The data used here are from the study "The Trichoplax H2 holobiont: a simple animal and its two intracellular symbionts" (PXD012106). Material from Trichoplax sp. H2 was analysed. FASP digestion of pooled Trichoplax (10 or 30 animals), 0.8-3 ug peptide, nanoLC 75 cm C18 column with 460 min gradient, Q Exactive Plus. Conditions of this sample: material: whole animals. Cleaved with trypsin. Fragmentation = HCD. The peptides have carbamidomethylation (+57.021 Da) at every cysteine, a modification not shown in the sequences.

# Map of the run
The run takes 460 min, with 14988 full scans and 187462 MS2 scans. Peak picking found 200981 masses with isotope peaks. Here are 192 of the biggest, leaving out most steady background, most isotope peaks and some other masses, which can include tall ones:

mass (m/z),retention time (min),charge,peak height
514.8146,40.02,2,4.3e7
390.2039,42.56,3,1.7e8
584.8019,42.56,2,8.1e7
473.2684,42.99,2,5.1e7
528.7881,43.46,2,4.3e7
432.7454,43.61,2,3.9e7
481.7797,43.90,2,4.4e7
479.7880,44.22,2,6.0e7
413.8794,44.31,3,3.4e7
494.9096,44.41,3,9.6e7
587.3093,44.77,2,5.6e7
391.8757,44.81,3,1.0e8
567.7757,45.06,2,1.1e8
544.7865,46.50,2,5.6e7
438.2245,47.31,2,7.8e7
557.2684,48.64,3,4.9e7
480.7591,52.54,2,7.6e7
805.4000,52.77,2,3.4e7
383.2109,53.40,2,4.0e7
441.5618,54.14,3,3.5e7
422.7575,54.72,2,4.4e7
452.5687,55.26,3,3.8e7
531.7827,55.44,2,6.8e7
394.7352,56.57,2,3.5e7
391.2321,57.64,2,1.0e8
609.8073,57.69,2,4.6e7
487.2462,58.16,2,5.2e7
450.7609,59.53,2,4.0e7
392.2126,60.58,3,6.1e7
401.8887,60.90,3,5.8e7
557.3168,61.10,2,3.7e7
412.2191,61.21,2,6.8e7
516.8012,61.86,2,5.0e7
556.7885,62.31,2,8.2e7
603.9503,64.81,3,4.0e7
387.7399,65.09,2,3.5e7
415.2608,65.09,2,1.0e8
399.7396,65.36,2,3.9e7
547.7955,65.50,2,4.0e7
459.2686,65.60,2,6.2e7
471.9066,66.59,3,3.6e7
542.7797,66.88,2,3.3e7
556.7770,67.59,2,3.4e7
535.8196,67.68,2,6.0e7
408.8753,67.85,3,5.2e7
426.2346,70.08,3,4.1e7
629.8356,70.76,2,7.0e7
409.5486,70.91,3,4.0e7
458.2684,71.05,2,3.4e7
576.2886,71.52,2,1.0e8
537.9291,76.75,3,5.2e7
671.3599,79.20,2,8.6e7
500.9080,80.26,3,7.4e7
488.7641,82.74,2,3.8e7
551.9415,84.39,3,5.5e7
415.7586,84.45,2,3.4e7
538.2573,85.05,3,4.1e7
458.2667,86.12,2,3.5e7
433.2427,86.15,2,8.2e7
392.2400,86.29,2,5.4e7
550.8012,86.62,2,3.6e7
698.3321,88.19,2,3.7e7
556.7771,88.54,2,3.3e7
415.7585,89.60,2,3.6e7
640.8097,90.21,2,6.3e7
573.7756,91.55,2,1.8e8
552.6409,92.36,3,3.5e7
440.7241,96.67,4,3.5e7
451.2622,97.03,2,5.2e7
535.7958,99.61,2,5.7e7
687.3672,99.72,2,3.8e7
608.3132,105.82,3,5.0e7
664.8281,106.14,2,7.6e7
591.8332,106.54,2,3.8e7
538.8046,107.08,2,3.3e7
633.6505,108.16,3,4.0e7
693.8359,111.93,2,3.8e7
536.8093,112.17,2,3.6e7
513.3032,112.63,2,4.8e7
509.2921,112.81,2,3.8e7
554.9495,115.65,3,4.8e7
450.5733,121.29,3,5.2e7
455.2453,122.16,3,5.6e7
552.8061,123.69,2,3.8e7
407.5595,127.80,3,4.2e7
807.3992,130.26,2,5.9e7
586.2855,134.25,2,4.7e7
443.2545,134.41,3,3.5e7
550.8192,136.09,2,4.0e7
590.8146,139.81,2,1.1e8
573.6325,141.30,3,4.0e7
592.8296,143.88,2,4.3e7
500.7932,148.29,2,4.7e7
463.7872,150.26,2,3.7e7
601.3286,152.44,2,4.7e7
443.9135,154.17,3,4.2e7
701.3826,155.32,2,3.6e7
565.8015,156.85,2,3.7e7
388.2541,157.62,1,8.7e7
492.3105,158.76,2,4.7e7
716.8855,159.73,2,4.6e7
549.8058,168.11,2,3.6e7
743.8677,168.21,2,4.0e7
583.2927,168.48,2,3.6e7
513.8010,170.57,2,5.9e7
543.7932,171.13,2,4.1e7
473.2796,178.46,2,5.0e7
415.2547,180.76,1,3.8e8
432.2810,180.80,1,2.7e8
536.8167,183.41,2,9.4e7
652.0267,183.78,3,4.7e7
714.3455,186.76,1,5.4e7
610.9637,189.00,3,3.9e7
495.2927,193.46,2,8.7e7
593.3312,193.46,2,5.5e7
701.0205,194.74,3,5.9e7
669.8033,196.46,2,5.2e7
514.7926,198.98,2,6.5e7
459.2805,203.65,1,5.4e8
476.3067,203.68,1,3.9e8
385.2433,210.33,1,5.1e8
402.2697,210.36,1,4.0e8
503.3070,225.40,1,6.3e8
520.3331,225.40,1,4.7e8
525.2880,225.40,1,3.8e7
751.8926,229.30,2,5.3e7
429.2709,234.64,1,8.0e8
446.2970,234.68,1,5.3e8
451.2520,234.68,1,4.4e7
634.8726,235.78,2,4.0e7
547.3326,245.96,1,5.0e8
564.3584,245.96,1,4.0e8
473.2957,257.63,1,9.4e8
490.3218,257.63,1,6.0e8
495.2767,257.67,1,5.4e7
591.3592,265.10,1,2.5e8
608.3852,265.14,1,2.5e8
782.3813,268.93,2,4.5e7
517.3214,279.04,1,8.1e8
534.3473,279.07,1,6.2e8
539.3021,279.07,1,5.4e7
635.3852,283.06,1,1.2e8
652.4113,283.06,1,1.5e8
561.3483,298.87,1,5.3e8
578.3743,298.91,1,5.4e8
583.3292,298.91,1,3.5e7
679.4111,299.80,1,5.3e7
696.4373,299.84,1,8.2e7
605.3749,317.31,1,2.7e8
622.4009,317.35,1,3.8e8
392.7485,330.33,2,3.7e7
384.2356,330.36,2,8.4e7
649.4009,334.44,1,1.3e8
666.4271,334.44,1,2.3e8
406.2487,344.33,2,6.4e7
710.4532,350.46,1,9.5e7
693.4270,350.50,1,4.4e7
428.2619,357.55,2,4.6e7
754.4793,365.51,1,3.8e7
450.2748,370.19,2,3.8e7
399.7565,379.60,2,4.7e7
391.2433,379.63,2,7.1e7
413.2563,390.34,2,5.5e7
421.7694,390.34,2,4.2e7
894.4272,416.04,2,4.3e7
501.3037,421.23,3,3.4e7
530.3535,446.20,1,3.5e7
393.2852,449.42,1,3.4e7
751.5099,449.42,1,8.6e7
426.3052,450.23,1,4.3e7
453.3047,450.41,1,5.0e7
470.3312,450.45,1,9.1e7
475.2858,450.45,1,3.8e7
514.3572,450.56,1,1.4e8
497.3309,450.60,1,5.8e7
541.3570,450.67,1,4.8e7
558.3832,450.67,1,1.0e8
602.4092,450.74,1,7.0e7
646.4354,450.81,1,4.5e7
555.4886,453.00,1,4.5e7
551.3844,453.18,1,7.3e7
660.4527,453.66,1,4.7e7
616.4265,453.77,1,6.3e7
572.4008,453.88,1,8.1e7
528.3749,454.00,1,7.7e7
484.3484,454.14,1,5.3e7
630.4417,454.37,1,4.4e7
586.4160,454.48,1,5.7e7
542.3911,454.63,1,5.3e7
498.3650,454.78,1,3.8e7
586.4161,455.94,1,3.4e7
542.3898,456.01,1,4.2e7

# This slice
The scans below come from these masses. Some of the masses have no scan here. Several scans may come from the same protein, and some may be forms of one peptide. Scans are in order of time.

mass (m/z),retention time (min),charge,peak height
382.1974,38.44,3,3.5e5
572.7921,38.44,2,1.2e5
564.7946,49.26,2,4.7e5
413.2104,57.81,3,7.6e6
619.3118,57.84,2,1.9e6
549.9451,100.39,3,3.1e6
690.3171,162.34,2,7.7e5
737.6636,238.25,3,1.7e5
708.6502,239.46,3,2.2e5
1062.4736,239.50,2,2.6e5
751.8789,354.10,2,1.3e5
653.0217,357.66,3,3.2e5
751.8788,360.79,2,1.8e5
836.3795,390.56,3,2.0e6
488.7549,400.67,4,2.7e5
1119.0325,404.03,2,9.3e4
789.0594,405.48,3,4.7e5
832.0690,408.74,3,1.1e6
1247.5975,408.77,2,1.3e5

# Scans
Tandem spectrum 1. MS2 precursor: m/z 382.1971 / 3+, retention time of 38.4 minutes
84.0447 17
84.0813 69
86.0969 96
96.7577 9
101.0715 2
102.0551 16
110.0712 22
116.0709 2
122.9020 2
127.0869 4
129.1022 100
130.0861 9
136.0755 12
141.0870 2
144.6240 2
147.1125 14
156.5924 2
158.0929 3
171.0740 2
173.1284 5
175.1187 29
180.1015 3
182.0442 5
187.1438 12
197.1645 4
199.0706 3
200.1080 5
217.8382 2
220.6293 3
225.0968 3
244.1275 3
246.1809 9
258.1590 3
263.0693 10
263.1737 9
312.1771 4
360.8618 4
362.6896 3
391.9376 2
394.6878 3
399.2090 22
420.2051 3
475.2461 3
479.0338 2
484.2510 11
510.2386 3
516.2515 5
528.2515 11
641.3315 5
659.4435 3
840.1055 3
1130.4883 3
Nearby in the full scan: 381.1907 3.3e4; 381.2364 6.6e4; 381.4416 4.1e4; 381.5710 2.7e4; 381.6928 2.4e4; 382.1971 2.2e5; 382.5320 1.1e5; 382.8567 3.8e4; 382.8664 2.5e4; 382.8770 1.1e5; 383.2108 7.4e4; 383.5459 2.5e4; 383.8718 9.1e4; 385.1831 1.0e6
Peaks accounted for:
175.1187 → y1+ +R
312.1771 → y2+ +H
156.5924 → y2++
399.2090 → y3+ +S
200.1080 → y3++
528.2515 → y4+ +E
641.3315 → y5+ +L
394.6878 → y6++ +M(ox)
516.2515 → y8++ +KD
158.0929 → y1-NH3+
510.2386 → y4-H2O+
362.6896 → y6-CH4SO++
484.2510 → y8-CH4SO++
360.8618 → p-CH4SO+++
84.0447 → imm. E-H2O
84.0813 → imm. K-NH3
86.0969 → imm. L/I
102.0551 → imm. E
110.0712 → imm. H
Best candidate: LKDM(ox)LESHR (0.99)

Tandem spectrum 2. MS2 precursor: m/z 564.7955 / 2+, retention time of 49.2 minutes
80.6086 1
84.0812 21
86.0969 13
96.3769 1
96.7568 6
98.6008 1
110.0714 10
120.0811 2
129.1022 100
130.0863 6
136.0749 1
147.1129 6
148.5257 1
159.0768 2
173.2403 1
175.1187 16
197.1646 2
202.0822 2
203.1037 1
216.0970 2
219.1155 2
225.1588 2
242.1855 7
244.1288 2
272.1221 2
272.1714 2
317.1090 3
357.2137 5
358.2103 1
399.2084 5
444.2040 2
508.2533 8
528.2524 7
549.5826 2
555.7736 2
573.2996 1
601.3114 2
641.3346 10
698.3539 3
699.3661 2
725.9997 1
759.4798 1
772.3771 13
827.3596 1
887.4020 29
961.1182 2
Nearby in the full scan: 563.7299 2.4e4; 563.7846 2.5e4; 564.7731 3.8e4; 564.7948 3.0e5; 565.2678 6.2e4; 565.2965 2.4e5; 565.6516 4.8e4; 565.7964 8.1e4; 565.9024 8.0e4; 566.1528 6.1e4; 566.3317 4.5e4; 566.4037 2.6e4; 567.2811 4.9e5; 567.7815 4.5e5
Relative to scan 1, the neutral mass is about 15.99 Da lighter. Recurring here: scan 1's y1+, y3+, y4+ and y5+. Moved by the same mass, divided by the ion's charge: scan 1's y8++ to 508.2533.
Peaks accounted for:
175.1187 → y1+ +R
399.2084 → y3+ +SH
528.2524 → y4+ +E
641.3346 → y5+ +L
772.3771 → y6+ +M
887.4020 → y7+ +D
444.2040 → y7++
508.2533 → y8++ +K
242.1855 → b2+ +LK
357.2137 → b3+ +D
225.1588 → b2-NH3+
244.1288 → internal KD
84.0812 → imm. K-NH3
86.0969 → imm. L/I
110.0714 → imm. H
Best candidate: LKDMLESHR (0.99)

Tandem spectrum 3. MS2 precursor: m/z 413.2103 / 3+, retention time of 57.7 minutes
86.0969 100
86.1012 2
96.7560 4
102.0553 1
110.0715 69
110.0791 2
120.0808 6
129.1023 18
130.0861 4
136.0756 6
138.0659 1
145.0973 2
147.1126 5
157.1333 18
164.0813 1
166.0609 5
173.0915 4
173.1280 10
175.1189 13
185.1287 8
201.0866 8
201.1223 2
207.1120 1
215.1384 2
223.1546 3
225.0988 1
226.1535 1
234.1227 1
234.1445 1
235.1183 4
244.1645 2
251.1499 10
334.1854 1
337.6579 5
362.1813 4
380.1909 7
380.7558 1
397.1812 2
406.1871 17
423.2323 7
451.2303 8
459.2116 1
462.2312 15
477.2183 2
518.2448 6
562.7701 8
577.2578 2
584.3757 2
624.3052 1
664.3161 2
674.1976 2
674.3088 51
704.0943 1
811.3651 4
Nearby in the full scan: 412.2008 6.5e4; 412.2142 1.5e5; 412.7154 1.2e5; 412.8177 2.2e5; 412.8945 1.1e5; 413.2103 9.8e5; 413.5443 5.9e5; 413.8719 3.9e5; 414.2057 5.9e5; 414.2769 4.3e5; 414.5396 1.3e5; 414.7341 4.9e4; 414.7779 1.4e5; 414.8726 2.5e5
Peaks accounted for:
175.1189 → y1+ +R
462.2312 → y4+ +SAE
577.2578 → y5+ +D
674.3088 → y6+ +P
337.6579 → y6++
811.3651 → y7+ +H
406.1871 → y7++
562.7701 → y10++ +AEI
185.1287 → b2+ +LA
397.1812 → y7-H2O++
518.2448 → y9-H2O++
157.1333 → a2+
173.0915 → internal AE-CO
201.0866 → internal AE
223.1546 → internal IH-CO
235.1183 → internal HP
251.1499 → internal IH
362.1813 → internal EIH-H2O
380.1909 → internal EIH
451.2303 → internal AEIH
86.0969 → imm. L/I
102.0553 → imm. E
110.0715 → imm. H
Best candidate: LAEIHPDSAER (0.99)

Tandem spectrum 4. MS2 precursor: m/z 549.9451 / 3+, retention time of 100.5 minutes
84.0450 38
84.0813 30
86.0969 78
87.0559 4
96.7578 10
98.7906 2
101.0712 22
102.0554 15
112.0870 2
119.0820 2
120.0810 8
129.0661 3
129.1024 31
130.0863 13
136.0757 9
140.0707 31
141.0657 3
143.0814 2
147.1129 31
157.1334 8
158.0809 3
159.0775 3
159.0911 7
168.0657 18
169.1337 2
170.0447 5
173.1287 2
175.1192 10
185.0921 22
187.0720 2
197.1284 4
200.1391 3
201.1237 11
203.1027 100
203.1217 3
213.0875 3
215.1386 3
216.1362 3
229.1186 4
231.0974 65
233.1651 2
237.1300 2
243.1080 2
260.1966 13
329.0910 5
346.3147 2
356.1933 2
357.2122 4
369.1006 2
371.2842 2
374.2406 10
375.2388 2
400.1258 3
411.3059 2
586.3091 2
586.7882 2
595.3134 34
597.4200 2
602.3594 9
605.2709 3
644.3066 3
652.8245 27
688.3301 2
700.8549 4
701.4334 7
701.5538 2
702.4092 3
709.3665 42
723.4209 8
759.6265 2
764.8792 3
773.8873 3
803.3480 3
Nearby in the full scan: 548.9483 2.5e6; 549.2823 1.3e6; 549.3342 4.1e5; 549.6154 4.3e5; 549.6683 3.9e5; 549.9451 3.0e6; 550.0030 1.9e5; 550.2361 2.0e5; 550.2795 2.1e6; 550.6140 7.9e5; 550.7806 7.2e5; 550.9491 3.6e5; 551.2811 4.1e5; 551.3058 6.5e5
Peaks accounted for:
147.1129 → y1+ +K
260.1966 → y2+ +L
374.2406 → y3+ +N
702.4092 → y6+ +SLQ
595.3134 → y10++
652.8245 → y11++ +D
709.3665 → y12++ +I
773.8873 → y13++ +E
231.0974 → b2+ +TE
129.1024 → y1-H2O+
130.0863 → y1-NH3+
357.2122 → y3-NH3+
586.3091 → y10-H2O++
644.3066 → y11-NH3++
700.8549 → y12-NH3++
764.8792 → y13-H2O++
213.0875 → b2-H2O+
203.1027 → a2+
173.1287 → internal SL-CO
201.1237 → internal SL
229.1186 → internal ID
243.1080 → internal QN
356.1933 → internal LQN
84.0450 → imm. E-H2O
84.0813 → imm. K-NH3
86.0969 → imm. L/I
87.0559 → imm. N
101.0712 → imm. Q
102.0554 → imm. E
112.0870 → imm. R-NH3
Best candidate: TEIDSRDESLQNLK (0.99)

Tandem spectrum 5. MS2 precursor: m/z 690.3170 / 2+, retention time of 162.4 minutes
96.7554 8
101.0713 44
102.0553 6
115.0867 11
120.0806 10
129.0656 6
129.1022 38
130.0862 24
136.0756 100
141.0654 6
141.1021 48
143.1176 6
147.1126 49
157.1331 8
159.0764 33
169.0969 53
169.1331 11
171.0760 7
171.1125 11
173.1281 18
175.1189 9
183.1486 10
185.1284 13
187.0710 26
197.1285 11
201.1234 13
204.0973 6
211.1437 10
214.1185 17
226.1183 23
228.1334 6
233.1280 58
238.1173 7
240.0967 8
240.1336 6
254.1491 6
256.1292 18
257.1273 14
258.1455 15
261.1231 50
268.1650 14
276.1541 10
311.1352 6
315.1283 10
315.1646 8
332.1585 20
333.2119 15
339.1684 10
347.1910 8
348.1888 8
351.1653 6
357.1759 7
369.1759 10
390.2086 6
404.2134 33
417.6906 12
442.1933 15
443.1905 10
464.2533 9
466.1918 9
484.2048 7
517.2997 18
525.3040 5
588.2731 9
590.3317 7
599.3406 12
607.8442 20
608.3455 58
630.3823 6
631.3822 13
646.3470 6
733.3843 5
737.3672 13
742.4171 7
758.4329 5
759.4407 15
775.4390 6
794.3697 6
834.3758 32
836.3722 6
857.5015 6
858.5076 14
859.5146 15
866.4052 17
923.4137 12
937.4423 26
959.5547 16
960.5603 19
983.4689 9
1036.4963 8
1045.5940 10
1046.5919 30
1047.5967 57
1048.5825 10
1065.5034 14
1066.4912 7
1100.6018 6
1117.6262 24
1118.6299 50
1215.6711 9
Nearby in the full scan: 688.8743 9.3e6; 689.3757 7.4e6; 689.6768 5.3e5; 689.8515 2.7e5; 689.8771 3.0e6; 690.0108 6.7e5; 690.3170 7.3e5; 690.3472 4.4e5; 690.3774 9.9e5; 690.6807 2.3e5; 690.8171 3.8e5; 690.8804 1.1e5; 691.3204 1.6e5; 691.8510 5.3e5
Peaks accounted for:
147.1126 → y1+ +K
333.2119 → y3+ +SV
464.2533 → y4+ +M
737.3672 → y6+ +SW
866.4052 → y7+ +E
937.4423 → y8+ +A
1065.5034 → y9+ +Q
187.0710 → b2+ +DA
315.1283 → b3+ +Q
443.1905 → b4+ +Q
129.1022 → y1-H2O+
130.0862 → y1-NH3+
588.2731 → y10-H2O++
159.0764 → a2+
101.0713 → imm. Q
102.0553 → imm. E
Best candidate: DAQQAESWMSVK (0.99)
Looks chimeric with: YPASTVQILGAEK/2 at m/z 688.87, with b2+ 261.1231, y2+ 276.1541, b3+ 332.1585, y3+ 347.1910, y4+ 404.2134, y5+ 517.2997, y6+ 630.3823, y10+ 1045.5940

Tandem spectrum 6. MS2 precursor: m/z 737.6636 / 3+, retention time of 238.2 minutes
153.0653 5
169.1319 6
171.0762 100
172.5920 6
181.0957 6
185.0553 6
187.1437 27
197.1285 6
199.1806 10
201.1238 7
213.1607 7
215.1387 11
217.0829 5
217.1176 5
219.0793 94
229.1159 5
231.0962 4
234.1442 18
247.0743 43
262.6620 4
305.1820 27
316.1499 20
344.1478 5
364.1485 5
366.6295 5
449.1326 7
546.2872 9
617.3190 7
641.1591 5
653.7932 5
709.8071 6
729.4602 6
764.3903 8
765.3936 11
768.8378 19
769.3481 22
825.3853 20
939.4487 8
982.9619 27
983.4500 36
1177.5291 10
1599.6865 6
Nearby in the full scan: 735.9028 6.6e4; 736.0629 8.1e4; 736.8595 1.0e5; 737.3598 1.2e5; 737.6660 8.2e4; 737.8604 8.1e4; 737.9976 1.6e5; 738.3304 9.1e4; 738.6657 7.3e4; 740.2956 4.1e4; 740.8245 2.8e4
Peaks accounted for:
234.1442 → y2+ +SK
305.1820 → y3+ +A
983.4500 → y9+
1177.5291 → y11+ +GH
653.7932 → y12++ +E
768.8378 → y14++ +TE
825.3853 → y15++ +L
939.4487 → y17++ +DL
982.9619 → y18++ +S
247.0743 → b2+ +DM
449.1326 → b4+ +SD
217.1176 → y2-NH3+
201.1238 → y4-NH3++
617.3190 → y6-NH3+
709.8071 → y13-NH3++
219.0793 → a2+
187.1437 → internal LT-CO
197.1285 → internal LT-H2O
215.1387 → internal LT
217.0829 → internal ES
229.1159 → internal DL
231.0962 → internal TE
316.1499 → internal SDL
Best candidate: DMSDLLTEEGHYDAESIASK (0.99)

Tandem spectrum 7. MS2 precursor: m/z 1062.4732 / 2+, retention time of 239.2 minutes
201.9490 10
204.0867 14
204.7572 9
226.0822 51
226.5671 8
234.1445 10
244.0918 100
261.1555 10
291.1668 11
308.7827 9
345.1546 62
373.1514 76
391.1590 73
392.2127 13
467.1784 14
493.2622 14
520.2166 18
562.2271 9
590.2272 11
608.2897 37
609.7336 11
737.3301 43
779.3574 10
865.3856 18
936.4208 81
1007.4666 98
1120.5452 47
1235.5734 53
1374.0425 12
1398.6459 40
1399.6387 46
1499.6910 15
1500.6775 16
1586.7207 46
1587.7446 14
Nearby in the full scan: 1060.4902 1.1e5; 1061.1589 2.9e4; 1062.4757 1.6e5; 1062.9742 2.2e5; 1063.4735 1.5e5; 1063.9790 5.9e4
Peaks accounted for:
234.1445 → y2+ +SK
291.1668 → y3+ +G
392.2127 → y4+ +T
493.2622 → y5+ +T
608.2897 → y6+ +D
737.3301 → y7+ +E
865.3856 → y8+ +Q
936.4208 → y9+ +A
1007.4666 → y10+ +A
1120.5452 → y11+ +I
1235.5734 → y12+ +D
1398.6459 → y13+ +Y
1499.6910 → y14+ +T
1586.7207 → y15+ +S
244.0918 → b2+ +EN
391.1590 → b3+ +F
226.0822 → b2-H2O+
373.1514 → b3-H2O+
520.2166 → b4-H2O+
467.1784 → internal STYD
1399.6387 → y13+ iso1
Best candidate: ENFFSTYDIAAQEDTTGSK (0.99)

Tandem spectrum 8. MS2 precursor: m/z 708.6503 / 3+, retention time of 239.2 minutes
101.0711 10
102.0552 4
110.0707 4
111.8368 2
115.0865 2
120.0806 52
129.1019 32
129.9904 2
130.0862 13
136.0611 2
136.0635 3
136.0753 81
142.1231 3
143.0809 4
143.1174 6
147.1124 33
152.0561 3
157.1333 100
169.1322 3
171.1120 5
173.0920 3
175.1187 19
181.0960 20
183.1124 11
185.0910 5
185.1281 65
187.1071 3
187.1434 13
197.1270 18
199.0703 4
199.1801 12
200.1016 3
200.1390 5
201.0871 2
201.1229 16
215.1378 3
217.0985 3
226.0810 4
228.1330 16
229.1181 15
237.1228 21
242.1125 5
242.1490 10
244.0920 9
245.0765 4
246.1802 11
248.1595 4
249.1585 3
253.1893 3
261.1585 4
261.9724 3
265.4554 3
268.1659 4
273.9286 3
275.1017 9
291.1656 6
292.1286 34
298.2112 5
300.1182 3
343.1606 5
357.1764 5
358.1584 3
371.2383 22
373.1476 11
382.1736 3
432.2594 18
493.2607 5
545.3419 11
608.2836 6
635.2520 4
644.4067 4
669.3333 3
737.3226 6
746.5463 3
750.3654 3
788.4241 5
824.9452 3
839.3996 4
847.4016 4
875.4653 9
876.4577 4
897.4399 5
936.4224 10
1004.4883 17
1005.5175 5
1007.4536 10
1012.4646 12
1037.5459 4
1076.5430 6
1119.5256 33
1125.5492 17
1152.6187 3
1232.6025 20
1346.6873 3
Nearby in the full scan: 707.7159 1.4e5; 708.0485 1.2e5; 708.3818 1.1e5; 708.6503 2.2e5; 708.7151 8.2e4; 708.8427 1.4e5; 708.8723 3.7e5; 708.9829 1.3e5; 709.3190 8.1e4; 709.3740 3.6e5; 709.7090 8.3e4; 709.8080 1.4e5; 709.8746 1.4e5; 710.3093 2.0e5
Same neutral mass as scan 7, at another charge and at about the same time. Shared peaks include scan 7's b2+, y3+, y5+, y6+, y7+, y9+ and y10+.
Peaks accounted for:
147.1124 → y1+ +K
291.1656 → y3+ +GS
493.2607 → y5+ +TT
608.2836 → y6+ +D
737.3226 → y7+ +E
936.4224 → y9+ +AQ
1007.4536 → y10+ +A
244.0920 → b2+ +EN
129.1019 → y1-H2O+
130.0862 → y1-NH3+
226.0810 → b2-H2O+
373.1476 → b3-H2O+
102.0552 → a1+
382.1736 → internal FFS
101.0711 → imm. Q
120.0806 → imm. F
136.0753 → imm. Y
Best candidate: ENFFSTYDIAAQEDTTGSK (0.90)
Looks chimeric with: ALLDESNELWVK/2 at m/z 708.87, with b2+ 185.1281, y2+ 246.1802, b3+ 298.2112, y3+ 432.2594, y4+ 545.3419, y6+ 788.4241, y9+ 1119.5256, y10+ 1232.6025

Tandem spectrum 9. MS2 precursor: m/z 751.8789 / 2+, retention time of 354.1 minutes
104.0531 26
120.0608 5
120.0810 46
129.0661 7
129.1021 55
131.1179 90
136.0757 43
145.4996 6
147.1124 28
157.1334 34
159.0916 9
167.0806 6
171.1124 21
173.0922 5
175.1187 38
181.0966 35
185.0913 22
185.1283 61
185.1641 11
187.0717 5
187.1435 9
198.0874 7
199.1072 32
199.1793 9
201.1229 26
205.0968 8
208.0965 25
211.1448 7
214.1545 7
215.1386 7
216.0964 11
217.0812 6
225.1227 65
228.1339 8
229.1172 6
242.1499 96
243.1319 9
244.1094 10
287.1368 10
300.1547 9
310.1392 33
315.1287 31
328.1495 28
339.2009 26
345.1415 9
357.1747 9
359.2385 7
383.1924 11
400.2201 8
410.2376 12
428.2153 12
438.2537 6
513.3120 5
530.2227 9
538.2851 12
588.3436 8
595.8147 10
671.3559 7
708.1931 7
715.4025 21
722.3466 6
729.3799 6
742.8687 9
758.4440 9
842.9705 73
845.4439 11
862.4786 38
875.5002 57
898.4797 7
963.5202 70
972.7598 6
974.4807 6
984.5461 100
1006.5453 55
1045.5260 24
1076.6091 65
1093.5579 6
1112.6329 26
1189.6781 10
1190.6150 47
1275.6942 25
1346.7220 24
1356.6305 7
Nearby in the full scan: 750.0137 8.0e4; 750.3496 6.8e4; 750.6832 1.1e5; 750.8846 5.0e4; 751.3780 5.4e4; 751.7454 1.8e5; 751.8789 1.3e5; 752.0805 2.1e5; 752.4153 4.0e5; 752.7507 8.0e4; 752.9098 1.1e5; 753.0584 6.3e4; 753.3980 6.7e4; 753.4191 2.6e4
Peaks accounted for:
147.1124 → y1+ +K
588.3436 → y5+
845.4439 → y7+ +AW
974.4807 → y8+ +E
1045.5260 → y9+ +A
216.0964 → b2+ +QS
345.1415 → b3+ +E
1356.6305 → b12+
129.1021 → y1-H2O+
198.0874 → b2-H2O+
742.8687 → p-H2O++
159.0916 → imm. W
Best candidate: QSEIAEAWDNLVK (0.90)

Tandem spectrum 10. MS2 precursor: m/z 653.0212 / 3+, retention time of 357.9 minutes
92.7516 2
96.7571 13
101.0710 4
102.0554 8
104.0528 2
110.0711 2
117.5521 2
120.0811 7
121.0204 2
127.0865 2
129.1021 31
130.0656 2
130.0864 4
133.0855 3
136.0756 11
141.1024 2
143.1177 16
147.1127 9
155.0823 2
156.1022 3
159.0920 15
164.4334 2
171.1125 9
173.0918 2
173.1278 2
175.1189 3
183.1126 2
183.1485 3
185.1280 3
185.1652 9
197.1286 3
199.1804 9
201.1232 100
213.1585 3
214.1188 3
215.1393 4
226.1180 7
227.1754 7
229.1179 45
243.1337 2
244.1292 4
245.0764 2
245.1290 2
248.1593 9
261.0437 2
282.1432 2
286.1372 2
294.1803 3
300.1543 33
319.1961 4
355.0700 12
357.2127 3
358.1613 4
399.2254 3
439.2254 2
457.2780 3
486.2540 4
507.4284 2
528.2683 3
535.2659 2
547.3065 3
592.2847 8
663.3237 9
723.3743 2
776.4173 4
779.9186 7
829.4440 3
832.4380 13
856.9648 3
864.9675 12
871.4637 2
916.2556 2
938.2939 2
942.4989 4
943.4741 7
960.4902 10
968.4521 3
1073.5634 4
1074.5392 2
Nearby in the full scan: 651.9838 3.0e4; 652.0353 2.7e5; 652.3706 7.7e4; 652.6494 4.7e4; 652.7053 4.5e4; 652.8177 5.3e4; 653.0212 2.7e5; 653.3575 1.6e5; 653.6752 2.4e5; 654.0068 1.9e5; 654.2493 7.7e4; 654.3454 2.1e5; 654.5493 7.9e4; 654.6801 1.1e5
Peaks accounted for:
147.1127 → y1+ +K
248.1593 → y2+ +T
319.1961 → y3+ +A
547.3065 → y5+ +VE
832.4380 → y8+ +GLD
960.4902 → y9+ +Q
723.3743 → y13++
779.9186 → y14++ +L
829.4440 → y15++ +V
864.9675 → y16++ +A
229.1179 → b2+ +DI
300.1543 → b3+ +A
399.2254 → b4+ +V
129.1021 → y1-H2O+
130.0864 → y1-NH3+
943.4741 → y9-NH3+
282.1432 → b3-H2O+
201.1232 → a2+
143.1177 → internal AV-CO
155.0823 → internal AT-H2O
171.1125 → internal AV
173.0918 → internal AT
185.1280 → internal IA
185.1652 → internal VL-CO
213.1585 → internal VL
215.1393 → internal LE-CO
243.1337 → internal LE
244.1292 → internal DK
245.0764 → internal ED
286.1372 → internal GLD
357.2127 → internal DKI
358.1613 → internal LED
486.2540 → internal LEDK
101.0710 → imm. Q
102.0554 → imm. E
Best candidate: DIAVLEDKIQGLDVEATK (0.99)

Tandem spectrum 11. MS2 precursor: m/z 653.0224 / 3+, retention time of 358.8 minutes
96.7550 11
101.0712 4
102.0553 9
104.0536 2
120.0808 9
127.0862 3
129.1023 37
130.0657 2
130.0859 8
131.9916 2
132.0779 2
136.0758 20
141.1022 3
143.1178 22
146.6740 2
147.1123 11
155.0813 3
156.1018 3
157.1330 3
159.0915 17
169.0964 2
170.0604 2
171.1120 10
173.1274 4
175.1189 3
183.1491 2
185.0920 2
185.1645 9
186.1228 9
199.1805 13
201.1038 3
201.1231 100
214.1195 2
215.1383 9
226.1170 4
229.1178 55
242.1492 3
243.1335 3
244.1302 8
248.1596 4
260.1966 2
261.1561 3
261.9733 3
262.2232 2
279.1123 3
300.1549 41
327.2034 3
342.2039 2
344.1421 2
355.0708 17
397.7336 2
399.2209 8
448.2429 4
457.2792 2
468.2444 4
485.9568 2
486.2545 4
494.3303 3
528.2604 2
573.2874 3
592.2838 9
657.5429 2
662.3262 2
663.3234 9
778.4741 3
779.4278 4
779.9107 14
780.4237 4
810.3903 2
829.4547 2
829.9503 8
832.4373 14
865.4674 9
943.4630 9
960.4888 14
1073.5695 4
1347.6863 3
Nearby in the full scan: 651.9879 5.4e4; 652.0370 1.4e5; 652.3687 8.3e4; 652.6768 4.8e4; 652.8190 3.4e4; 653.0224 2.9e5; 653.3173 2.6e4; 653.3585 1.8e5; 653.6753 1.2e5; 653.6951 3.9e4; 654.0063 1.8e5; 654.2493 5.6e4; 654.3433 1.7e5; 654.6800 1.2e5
The same precursor as scan 10. Recurring here: that scan's b3+, b4+, y1+, y2+, y8+, y9+, y14++ and y15++.
Peaks accounted for:
147.1123 → y1+ +K
248.1596 → y2+ +T
448.2429 → y4+ +EA
662.3262 → y6+ +DV
832.4373 → y8+ +GL
960.4888 → y9+ +Q
1073.5695 → y10+ +I
779.9107 → y14++
829.4547 → y15++ +V
229.1178 → b2+ +DI
300.1549 → b3+ +A
399.2209 → b4+ +V
129.1023 → y1-H2O+
130.0859 → y1-NH3+
943.4630 → y9-NH3+
201.1231 → a2+
143.1178 → internal AV-CO
171.1120 → internal AV
215.1383 → internal LE-CO
242.1492 → internal IQ
243.1335 → internal LE
244.1302 → internal DK
342.2039 → internal VLE
344.1421 → internal DVE
486.2545 → internal LEDK
101.0712 → imm. Q
102.0553 → imm. E
Best candidate: DIAVLEDKIQGLDVEATK (0.99)

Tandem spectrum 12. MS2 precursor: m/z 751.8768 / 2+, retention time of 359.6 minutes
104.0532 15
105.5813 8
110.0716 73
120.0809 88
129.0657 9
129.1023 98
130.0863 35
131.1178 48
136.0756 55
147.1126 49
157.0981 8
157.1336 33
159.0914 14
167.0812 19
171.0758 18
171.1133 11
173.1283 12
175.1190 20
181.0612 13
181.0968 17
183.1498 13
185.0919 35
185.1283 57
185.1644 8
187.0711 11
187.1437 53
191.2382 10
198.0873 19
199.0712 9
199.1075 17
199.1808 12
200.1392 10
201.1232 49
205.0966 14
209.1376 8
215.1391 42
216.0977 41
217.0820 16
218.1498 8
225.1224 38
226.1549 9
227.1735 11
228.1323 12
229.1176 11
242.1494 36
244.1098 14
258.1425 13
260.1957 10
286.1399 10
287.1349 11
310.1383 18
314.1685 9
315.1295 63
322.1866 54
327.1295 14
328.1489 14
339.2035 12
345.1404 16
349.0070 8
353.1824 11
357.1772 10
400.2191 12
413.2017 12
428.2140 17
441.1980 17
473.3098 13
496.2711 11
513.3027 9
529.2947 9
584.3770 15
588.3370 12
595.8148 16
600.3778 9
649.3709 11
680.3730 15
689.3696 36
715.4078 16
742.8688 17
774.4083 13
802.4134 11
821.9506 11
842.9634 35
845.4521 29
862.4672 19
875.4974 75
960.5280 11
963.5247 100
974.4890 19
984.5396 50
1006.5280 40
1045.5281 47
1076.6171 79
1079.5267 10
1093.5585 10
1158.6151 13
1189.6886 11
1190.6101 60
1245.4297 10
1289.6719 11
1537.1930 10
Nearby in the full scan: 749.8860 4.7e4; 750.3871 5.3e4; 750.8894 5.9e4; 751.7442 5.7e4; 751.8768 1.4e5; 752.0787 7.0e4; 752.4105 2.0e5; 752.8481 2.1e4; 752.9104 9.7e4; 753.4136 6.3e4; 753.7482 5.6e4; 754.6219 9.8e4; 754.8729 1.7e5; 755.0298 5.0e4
The same precursor as scan 9, but 6 min later. Shared peaks include scan 9's b2+, b3+, y1+, y5+, y7+, y8+ and y9+.
Peaks accounted for:
147.1126 → y1+ +K
473.3098 → y4+ +NLV
588.3370 → y5+ +D
774.4083 → y6+ +W
845.4521 → y7+ +A
974.4890 → y8+ +E
1045.5281 → y9+ +A
1158.6151 → y10+ +I
216.0977 → b2+ +QS
345.1404 → b3+ +E
129.1023 → y1-H2O+
130.0863 → y1-NH3+
198.0873 → b2-H2O+
199.0712 → b2-NH3+
327.1295 → b3-H2O+
441.1980 → b4-NH3+
742.8688 → p-H2O++
159.0914 → imm. W
Best candidate: QSEIAEAWDNLVK (0.99)
Looks chimeric with: AGGEILTFDQLALR/2 at m/z 752.41, with b2+ 129.0657, y1+ 175.1190, b4+ 315.1295, b5+ 428.2140, y5+ 600.3778, y6+ 715.4078, y8+ 963.5247, y10+ 1189.6886

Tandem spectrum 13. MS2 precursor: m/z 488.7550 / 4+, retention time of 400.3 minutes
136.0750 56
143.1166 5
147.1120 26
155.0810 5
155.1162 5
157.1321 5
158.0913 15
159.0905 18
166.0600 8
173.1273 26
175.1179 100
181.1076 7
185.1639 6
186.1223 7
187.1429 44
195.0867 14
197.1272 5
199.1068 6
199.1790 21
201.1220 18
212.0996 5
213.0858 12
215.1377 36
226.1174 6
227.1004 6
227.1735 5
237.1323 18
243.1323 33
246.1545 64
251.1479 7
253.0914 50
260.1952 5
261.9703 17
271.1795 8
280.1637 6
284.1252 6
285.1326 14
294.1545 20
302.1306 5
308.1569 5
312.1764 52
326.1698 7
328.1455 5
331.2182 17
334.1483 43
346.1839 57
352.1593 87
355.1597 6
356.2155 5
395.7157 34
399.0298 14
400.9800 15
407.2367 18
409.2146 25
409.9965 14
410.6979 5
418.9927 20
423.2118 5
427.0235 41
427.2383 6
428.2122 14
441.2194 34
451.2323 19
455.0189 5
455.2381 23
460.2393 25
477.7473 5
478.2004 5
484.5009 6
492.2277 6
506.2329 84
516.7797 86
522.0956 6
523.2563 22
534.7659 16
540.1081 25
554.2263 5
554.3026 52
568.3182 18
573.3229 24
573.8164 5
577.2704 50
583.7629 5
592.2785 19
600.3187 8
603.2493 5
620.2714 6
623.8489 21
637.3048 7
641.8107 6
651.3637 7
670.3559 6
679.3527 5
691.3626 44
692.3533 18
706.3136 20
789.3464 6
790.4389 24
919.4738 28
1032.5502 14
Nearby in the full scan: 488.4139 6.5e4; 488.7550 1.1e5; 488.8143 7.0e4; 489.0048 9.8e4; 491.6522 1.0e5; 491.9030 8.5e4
Peaks accounted for:
175.1179 → y1+ +R
312.1764 → y2+ +H
441.2194 → y3+ +E
554.3026 → y4+ +L
691.3626 → y5+ +H
346.1839 → y5++
790.4389 → y6+ +V
395.7157 → y6++
919.4738 → y7+ +E
460.2393 → y7++
1032.5502 → y8+ +L
516.7797 → y8++
573.3229 → y9++ +L
623.8489 → y10++ +T
253.0914 → b2+ +HD
352.1593 → b3+ +V
506.2329 → b5+ +PG
577.2704 → b6+ +A
706.3136 → b7+ +E
158.0913 → y1-NH3+
423.2118 → y3-H2O+
451.2323 → y7-H2O++
679.3527 → y11-H2O++
334.1483 → b3-H2O+
789.3464 → b8-H2O+
484.5009 → p-NH3++++
155.0810 → internal PG
187.1429 → internal TL-CO
197.1272 → internal VP
199.1790 → internal LL-CO
215.1377 → internal TL
226.1174 → internal PGA
227.1735 → internal LL
237.1323 → internal VH
243.1323 → internal LE
251.1479 → internal HL
355.1597 → internal PGAE
356.2155 → internal LLE
Best candidate: HDVPGAETLLEVHLEHR (0.99)

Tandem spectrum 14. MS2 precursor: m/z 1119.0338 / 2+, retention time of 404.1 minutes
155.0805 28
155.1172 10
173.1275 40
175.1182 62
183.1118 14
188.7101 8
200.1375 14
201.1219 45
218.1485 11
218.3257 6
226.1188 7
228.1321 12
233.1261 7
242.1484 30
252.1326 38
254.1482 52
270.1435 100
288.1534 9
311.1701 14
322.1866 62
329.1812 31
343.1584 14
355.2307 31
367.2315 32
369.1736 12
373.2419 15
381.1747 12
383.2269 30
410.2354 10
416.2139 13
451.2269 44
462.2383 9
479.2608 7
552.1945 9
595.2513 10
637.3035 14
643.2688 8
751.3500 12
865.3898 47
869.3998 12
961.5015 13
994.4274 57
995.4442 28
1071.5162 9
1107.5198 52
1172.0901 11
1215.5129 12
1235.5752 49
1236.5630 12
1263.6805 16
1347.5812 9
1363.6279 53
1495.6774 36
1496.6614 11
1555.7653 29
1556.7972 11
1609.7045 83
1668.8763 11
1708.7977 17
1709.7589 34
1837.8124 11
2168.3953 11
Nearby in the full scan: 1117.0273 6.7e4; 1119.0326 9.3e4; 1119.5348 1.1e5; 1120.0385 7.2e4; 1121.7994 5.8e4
Peaks accounted for:
175.1182 → y1+ +R
322.1866 → y2+ +F
451.2269 → y3+ +E
637.3035 → y4+ +W
751.3500 → y5+ +N
865.3898 → y6+ +N
994.4274 → y7+ +E
1107.5198 → y8+ +L
1235.5752 → y9+ +Q
1363.6279 → y10+ +Q
1609.7045 → y12+ +DM
201.1219 → b2+ +LS
288.1534 → b3+ +S
183.1118 → b2-H2O+
270.1435 → b3-H2O+
383.2269 → b4-H2O+
173.1275 → a2+
200.1375 → internal QV-CO
228.1321 → internal QV
242.1484 → internal IQ
311.1701 → internal SIQ-H2O
329.1812 → internal SIQ
343.1584 → internal QVD
416.2139 → internal SSIQ
Best candidate: LSSIQVDMQQLENNWEFR (0.99)

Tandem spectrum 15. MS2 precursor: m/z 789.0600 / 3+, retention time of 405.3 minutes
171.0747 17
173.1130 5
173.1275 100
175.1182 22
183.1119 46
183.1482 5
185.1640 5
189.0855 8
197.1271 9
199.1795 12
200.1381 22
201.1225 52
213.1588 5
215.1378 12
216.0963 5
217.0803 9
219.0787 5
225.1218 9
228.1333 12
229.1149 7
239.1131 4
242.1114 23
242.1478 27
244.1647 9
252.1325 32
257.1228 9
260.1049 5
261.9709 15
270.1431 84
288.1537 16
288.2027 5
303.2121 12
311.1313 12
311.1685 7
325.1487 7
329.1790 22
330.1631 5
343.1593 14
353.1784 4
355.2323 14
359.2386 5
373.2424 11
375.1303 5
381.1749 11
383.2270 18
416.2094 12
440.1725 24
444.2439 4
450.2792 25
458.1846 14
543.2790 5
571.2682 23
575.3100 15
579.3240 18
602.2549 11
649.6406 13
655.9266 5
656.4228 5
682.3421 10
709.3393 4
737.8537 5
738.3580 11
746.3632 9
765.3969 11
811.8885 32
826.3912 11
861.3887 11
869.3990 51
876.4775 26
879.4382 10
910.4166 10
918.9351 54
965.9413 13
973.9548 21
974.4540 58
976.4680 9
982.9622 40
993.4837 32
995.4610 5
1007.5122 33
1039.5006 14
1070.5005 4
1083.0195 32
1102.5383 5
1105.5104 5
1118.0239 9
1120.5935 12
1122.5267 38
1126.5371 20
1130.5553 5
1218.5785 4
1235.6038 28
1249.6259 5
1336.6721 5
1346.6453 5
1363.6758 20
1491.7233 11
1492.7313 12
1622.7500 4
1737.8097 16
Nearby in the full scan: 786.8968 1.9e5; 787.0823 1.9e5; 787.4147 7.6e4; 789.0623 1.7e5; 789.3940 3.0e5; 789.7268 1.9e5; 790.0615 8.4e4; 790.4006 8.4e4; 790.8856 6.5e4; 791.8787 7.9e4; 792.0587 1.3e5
Compared with scan 14, this peptide measures about 128.11 Da heavier. The peaks in common include scan 14's b2+ and b3+. Moved by the same mass: scan 14's y3+ to 579.3240 (y4+ here), y4+ to 765.3969 (y5+ here), y5+ to 879.4382 (y6+ here), y6+ to 993.4837 (y7+ here), y7+ to 1122.5267 (y8+ here).
Peaks accounted for:
303.2121 → y2+ +RK
450.2792 → y3+ +F
579.3240 → y4+ +E
765.3969 → y5+ +W
879.4382 → y6+ +N
993.4837 → y7+ +N
1122.5267 → y8+ +E
1235.6038 → y9+ +L
1363.6758 → y10+ +Q
682.3421 → y10++
1491.7233 → y11+ +Q
746.3632 → y11++
1622.7500 → y12+ +M
811.8885 → y12++
1737.8097 → y13+ +D
869.3990 → y13++
918.9351 → y14++ +V
982.9622 → y15++ +Q
1039.5006 → y16++ +I
1083.0195 → y17++ +S
1126.5371 → y18++ +S
201.1225 → b2+ +LS
288.1537 → b3+ +S
1130.5553 → b10+
976.4680 → y7-NH3+
1105.5104 → y8-NH3+
1218.5785 → y9-NH3+
1346.6453 → y10-NH3+
737.8537 → y11-NH3++
910.4166 → y14-NH3++
973.9548 → y15-H2O++
974.4540 → y15-NH3++
1118.0239 → y18-NH3++
183.1119 → b2-H2O+
270.1431 → b3-H2O+
383.2270 → b4-H2O+
173.1275 → a2+
200.1381 → internal QV-CO
228.1333 → internal QV
242.1478 → internal IQ
257.1228 → internal QQ
260.1049 → internal MQ
311.1685 → internal SIQ-H2O
329.1790 → internal SIQ
343.1593 → internal QVD
375.1303 → internal DMQ
416.2094 → internal SSIQ
1492.7313 → y11+ iso1
Best candidate: LSSIQVDMQQLENNWEFRK (0.99)

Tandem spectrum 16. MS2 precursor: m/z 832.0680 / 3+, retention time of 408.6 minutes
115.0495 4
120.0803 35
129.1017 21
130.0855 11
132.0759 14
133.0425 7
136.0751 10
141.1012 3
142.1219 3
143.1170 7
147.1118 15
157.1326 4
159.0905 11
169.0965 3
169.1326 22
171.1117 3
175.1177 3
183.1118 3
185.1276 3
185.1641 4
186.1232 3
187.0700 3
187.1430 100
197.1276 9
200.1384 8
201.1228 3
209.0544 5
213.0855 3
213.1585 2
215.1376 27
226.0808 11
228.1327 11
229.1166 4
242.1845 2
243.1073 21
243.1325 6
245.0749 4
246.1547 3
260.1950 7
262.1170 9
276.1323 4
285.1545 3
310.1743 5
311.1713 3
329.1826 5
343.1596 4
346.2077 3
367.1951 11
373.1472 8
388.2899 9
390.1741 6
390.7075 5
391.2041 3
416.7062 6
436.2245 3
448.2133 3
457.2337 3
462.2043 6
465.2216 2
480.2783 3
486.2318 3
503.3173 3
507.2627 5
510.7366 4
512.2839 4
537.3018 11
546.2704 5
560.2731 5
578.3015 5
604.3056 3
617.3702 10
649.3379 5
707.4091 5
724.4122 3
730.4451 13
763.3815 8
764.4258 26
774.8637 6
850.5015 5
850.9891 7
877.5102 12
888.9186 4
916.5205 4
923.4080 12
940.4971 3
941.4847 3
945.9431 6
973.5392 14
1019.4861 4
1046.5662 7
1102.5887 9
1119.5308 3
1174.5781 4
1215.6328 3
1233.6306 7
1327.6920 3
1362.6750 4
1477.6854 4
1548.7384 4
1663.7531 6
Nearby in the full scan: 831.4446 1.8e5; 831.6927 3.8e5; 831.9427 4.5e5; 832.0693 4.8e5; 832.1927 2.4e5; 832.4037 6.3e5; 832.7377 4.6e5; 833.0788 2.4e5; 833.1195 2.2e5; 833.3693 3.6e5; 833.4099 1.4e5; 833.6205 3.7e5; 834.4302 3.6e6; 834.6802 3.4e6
Peaks accounted for:
147.1118 → y1+ +K
260.1950 → y2+ +L
388.2899 → y3+ +K
503.3173 → y4+ +D
617.3702 → y5+ +N
730.4451 → y6+ +L
916.5205 → y7+ +W
973.5392 → y8+ +G
1102.5887 → y9+ +E
1233.6306 → y10+ +M
1362.6750 → y11+ +E
1477.6854 → y12+ +D
1548.7384 → y13+ +A
774.8637 → y13++
1663.7531 → y14+ +D
888.9186 → y15++ +L
945.9431 → y16++ +N
1019.4861 → y17++ +F
215.1376 → b2+ +TL
329.1826 → b3+ +N
457.2337 → b4+ +Q
604.3056 → b5+ +F
129.1017 → y1-H2O+
130.0855 → y1-NH3+
242.1845 → y2-H2O+
1215.6328 → y10-H2O+
197.1276 → b2-H2O+
311.1713 → b3-H2O+
187.1430 → a2+
187.0700 → internal DA
200.1384 → internal LN-CO
201.1228 → internal LD-CO
228.1327 → internal LN
229.1166 → internal LD
243.1073 → internal NQ
245.0749 → internal DE
262.1170 → internal FN
276.1323 → internal QF
343.1596 → internal NLD
373.1472 → internal EGW
390.1741 → internal NQF
486.2318 → internal EGWL
120.0803 → imm. F
159.0905 → imm. W
Best candidate: TLNQFNLDADEMEGWLNDKLK (0.99)
Looks chimeric with: LGQHAAANCPVIFEDVRVPASNVIGGIGLGYK/4 at m/z 831.44, with b2+ 171.1117, y2+ 310.1743, y3+ 367.1951, b4+ 436.2245, y4+ 480.2783, b5+ 507.2627, y5+ 537.3018, b6+ 578.3015, b7+ 649.3379, y7+ 707.4091, b8+ 763.3815, y8+ 764.4258, y9+ 877.5102, b9+ 923.4080, b11+ 1119.5308

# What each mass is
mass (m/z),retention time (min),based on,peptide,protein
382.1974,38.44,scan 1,LKDM(ox)LESHR,SH3 domain-containing protein (B3S6I6)
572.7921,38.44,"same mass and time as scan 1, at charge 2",LKDM(ox)LESHR,SH3 domain-containing protein (B3S6I6)
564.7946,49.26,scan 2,LKDMLESHR,SH3 domain-containing protein (B3S6I6)
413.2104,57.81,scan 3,LAEIHPDSAER,SH3 domain-containing protein (B3S6I6)
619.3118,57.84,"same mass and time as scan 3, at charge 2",LAEIHPDSAER,SH3 domain-containing protein (B3S6I6)
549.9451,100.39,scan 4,TEIDSRDESLQNLK,SH3 domain-containing protein (B3S6I6)
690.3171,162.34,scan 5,DAQQAESWMSVK,SH3 domain-containing protein (B3S6I6)
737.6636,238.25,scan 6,DMSDLLTEEGHYDAESIASK,SH3 domain-containing protein (B3S6I6)
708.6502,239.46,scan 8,ENFFSTYDIAAQEDTTGSK,SH3 domain-containing protein (B3S6I6)
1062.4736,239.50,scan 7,ENFFSTYDIAAQEDTTGSK,SH3 domain-containing protein (B3S6I6)
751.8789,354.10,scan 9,QSEIAEAWDNLVK,SH3 domain-containing protein (B3S6I6)
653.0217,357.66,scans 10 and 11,DIAVLEDKIQGLDVEATK,SH3 domain-containing protein (B3S6I6)
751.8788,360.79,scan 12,QSEIAEAWDNLVK,SH3 domain-containing protein (B3S6I6)
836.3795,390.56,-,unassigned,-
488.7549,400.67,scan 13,HDVPGAETLLEVHLEHR,SH3 domain-containing protein (B3S6I6)
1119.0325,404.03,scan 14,LSSIQVDMQQLENNWEFR,SH3 domain-containing protein (B3S6I6)
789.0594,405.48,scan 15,LSSIQVDMQQLENNWEFRK,SH3 domain-containing protein (B3S6I6)
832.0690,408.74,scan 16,TLNQFNLDADEMEGWLNDKLK,SH3 domain-containing protein (B3S6I6)
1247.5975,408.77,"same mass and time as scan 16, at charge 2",TLNQFNLDADEMEGWLNDKLK,SH3 domain-containing protein (B3S6I6)

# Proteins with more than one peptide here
- Scans 1, 2, 3, 4, 5, 6, 7, 8, 9, 10, 11, 12, 13, 14, 15 and 16: 12 peptides of SH3 domain-containing protein (TRIADDRAFT_59818, B3S6I6, Trichoplax adhaerens). These scans cover residues 1229-1257, 1262-1274, 1317-1347, 1368-1386, 1401-1431, 1452-1471, 1482-1490 and 1498-1518 of its 2413 residues.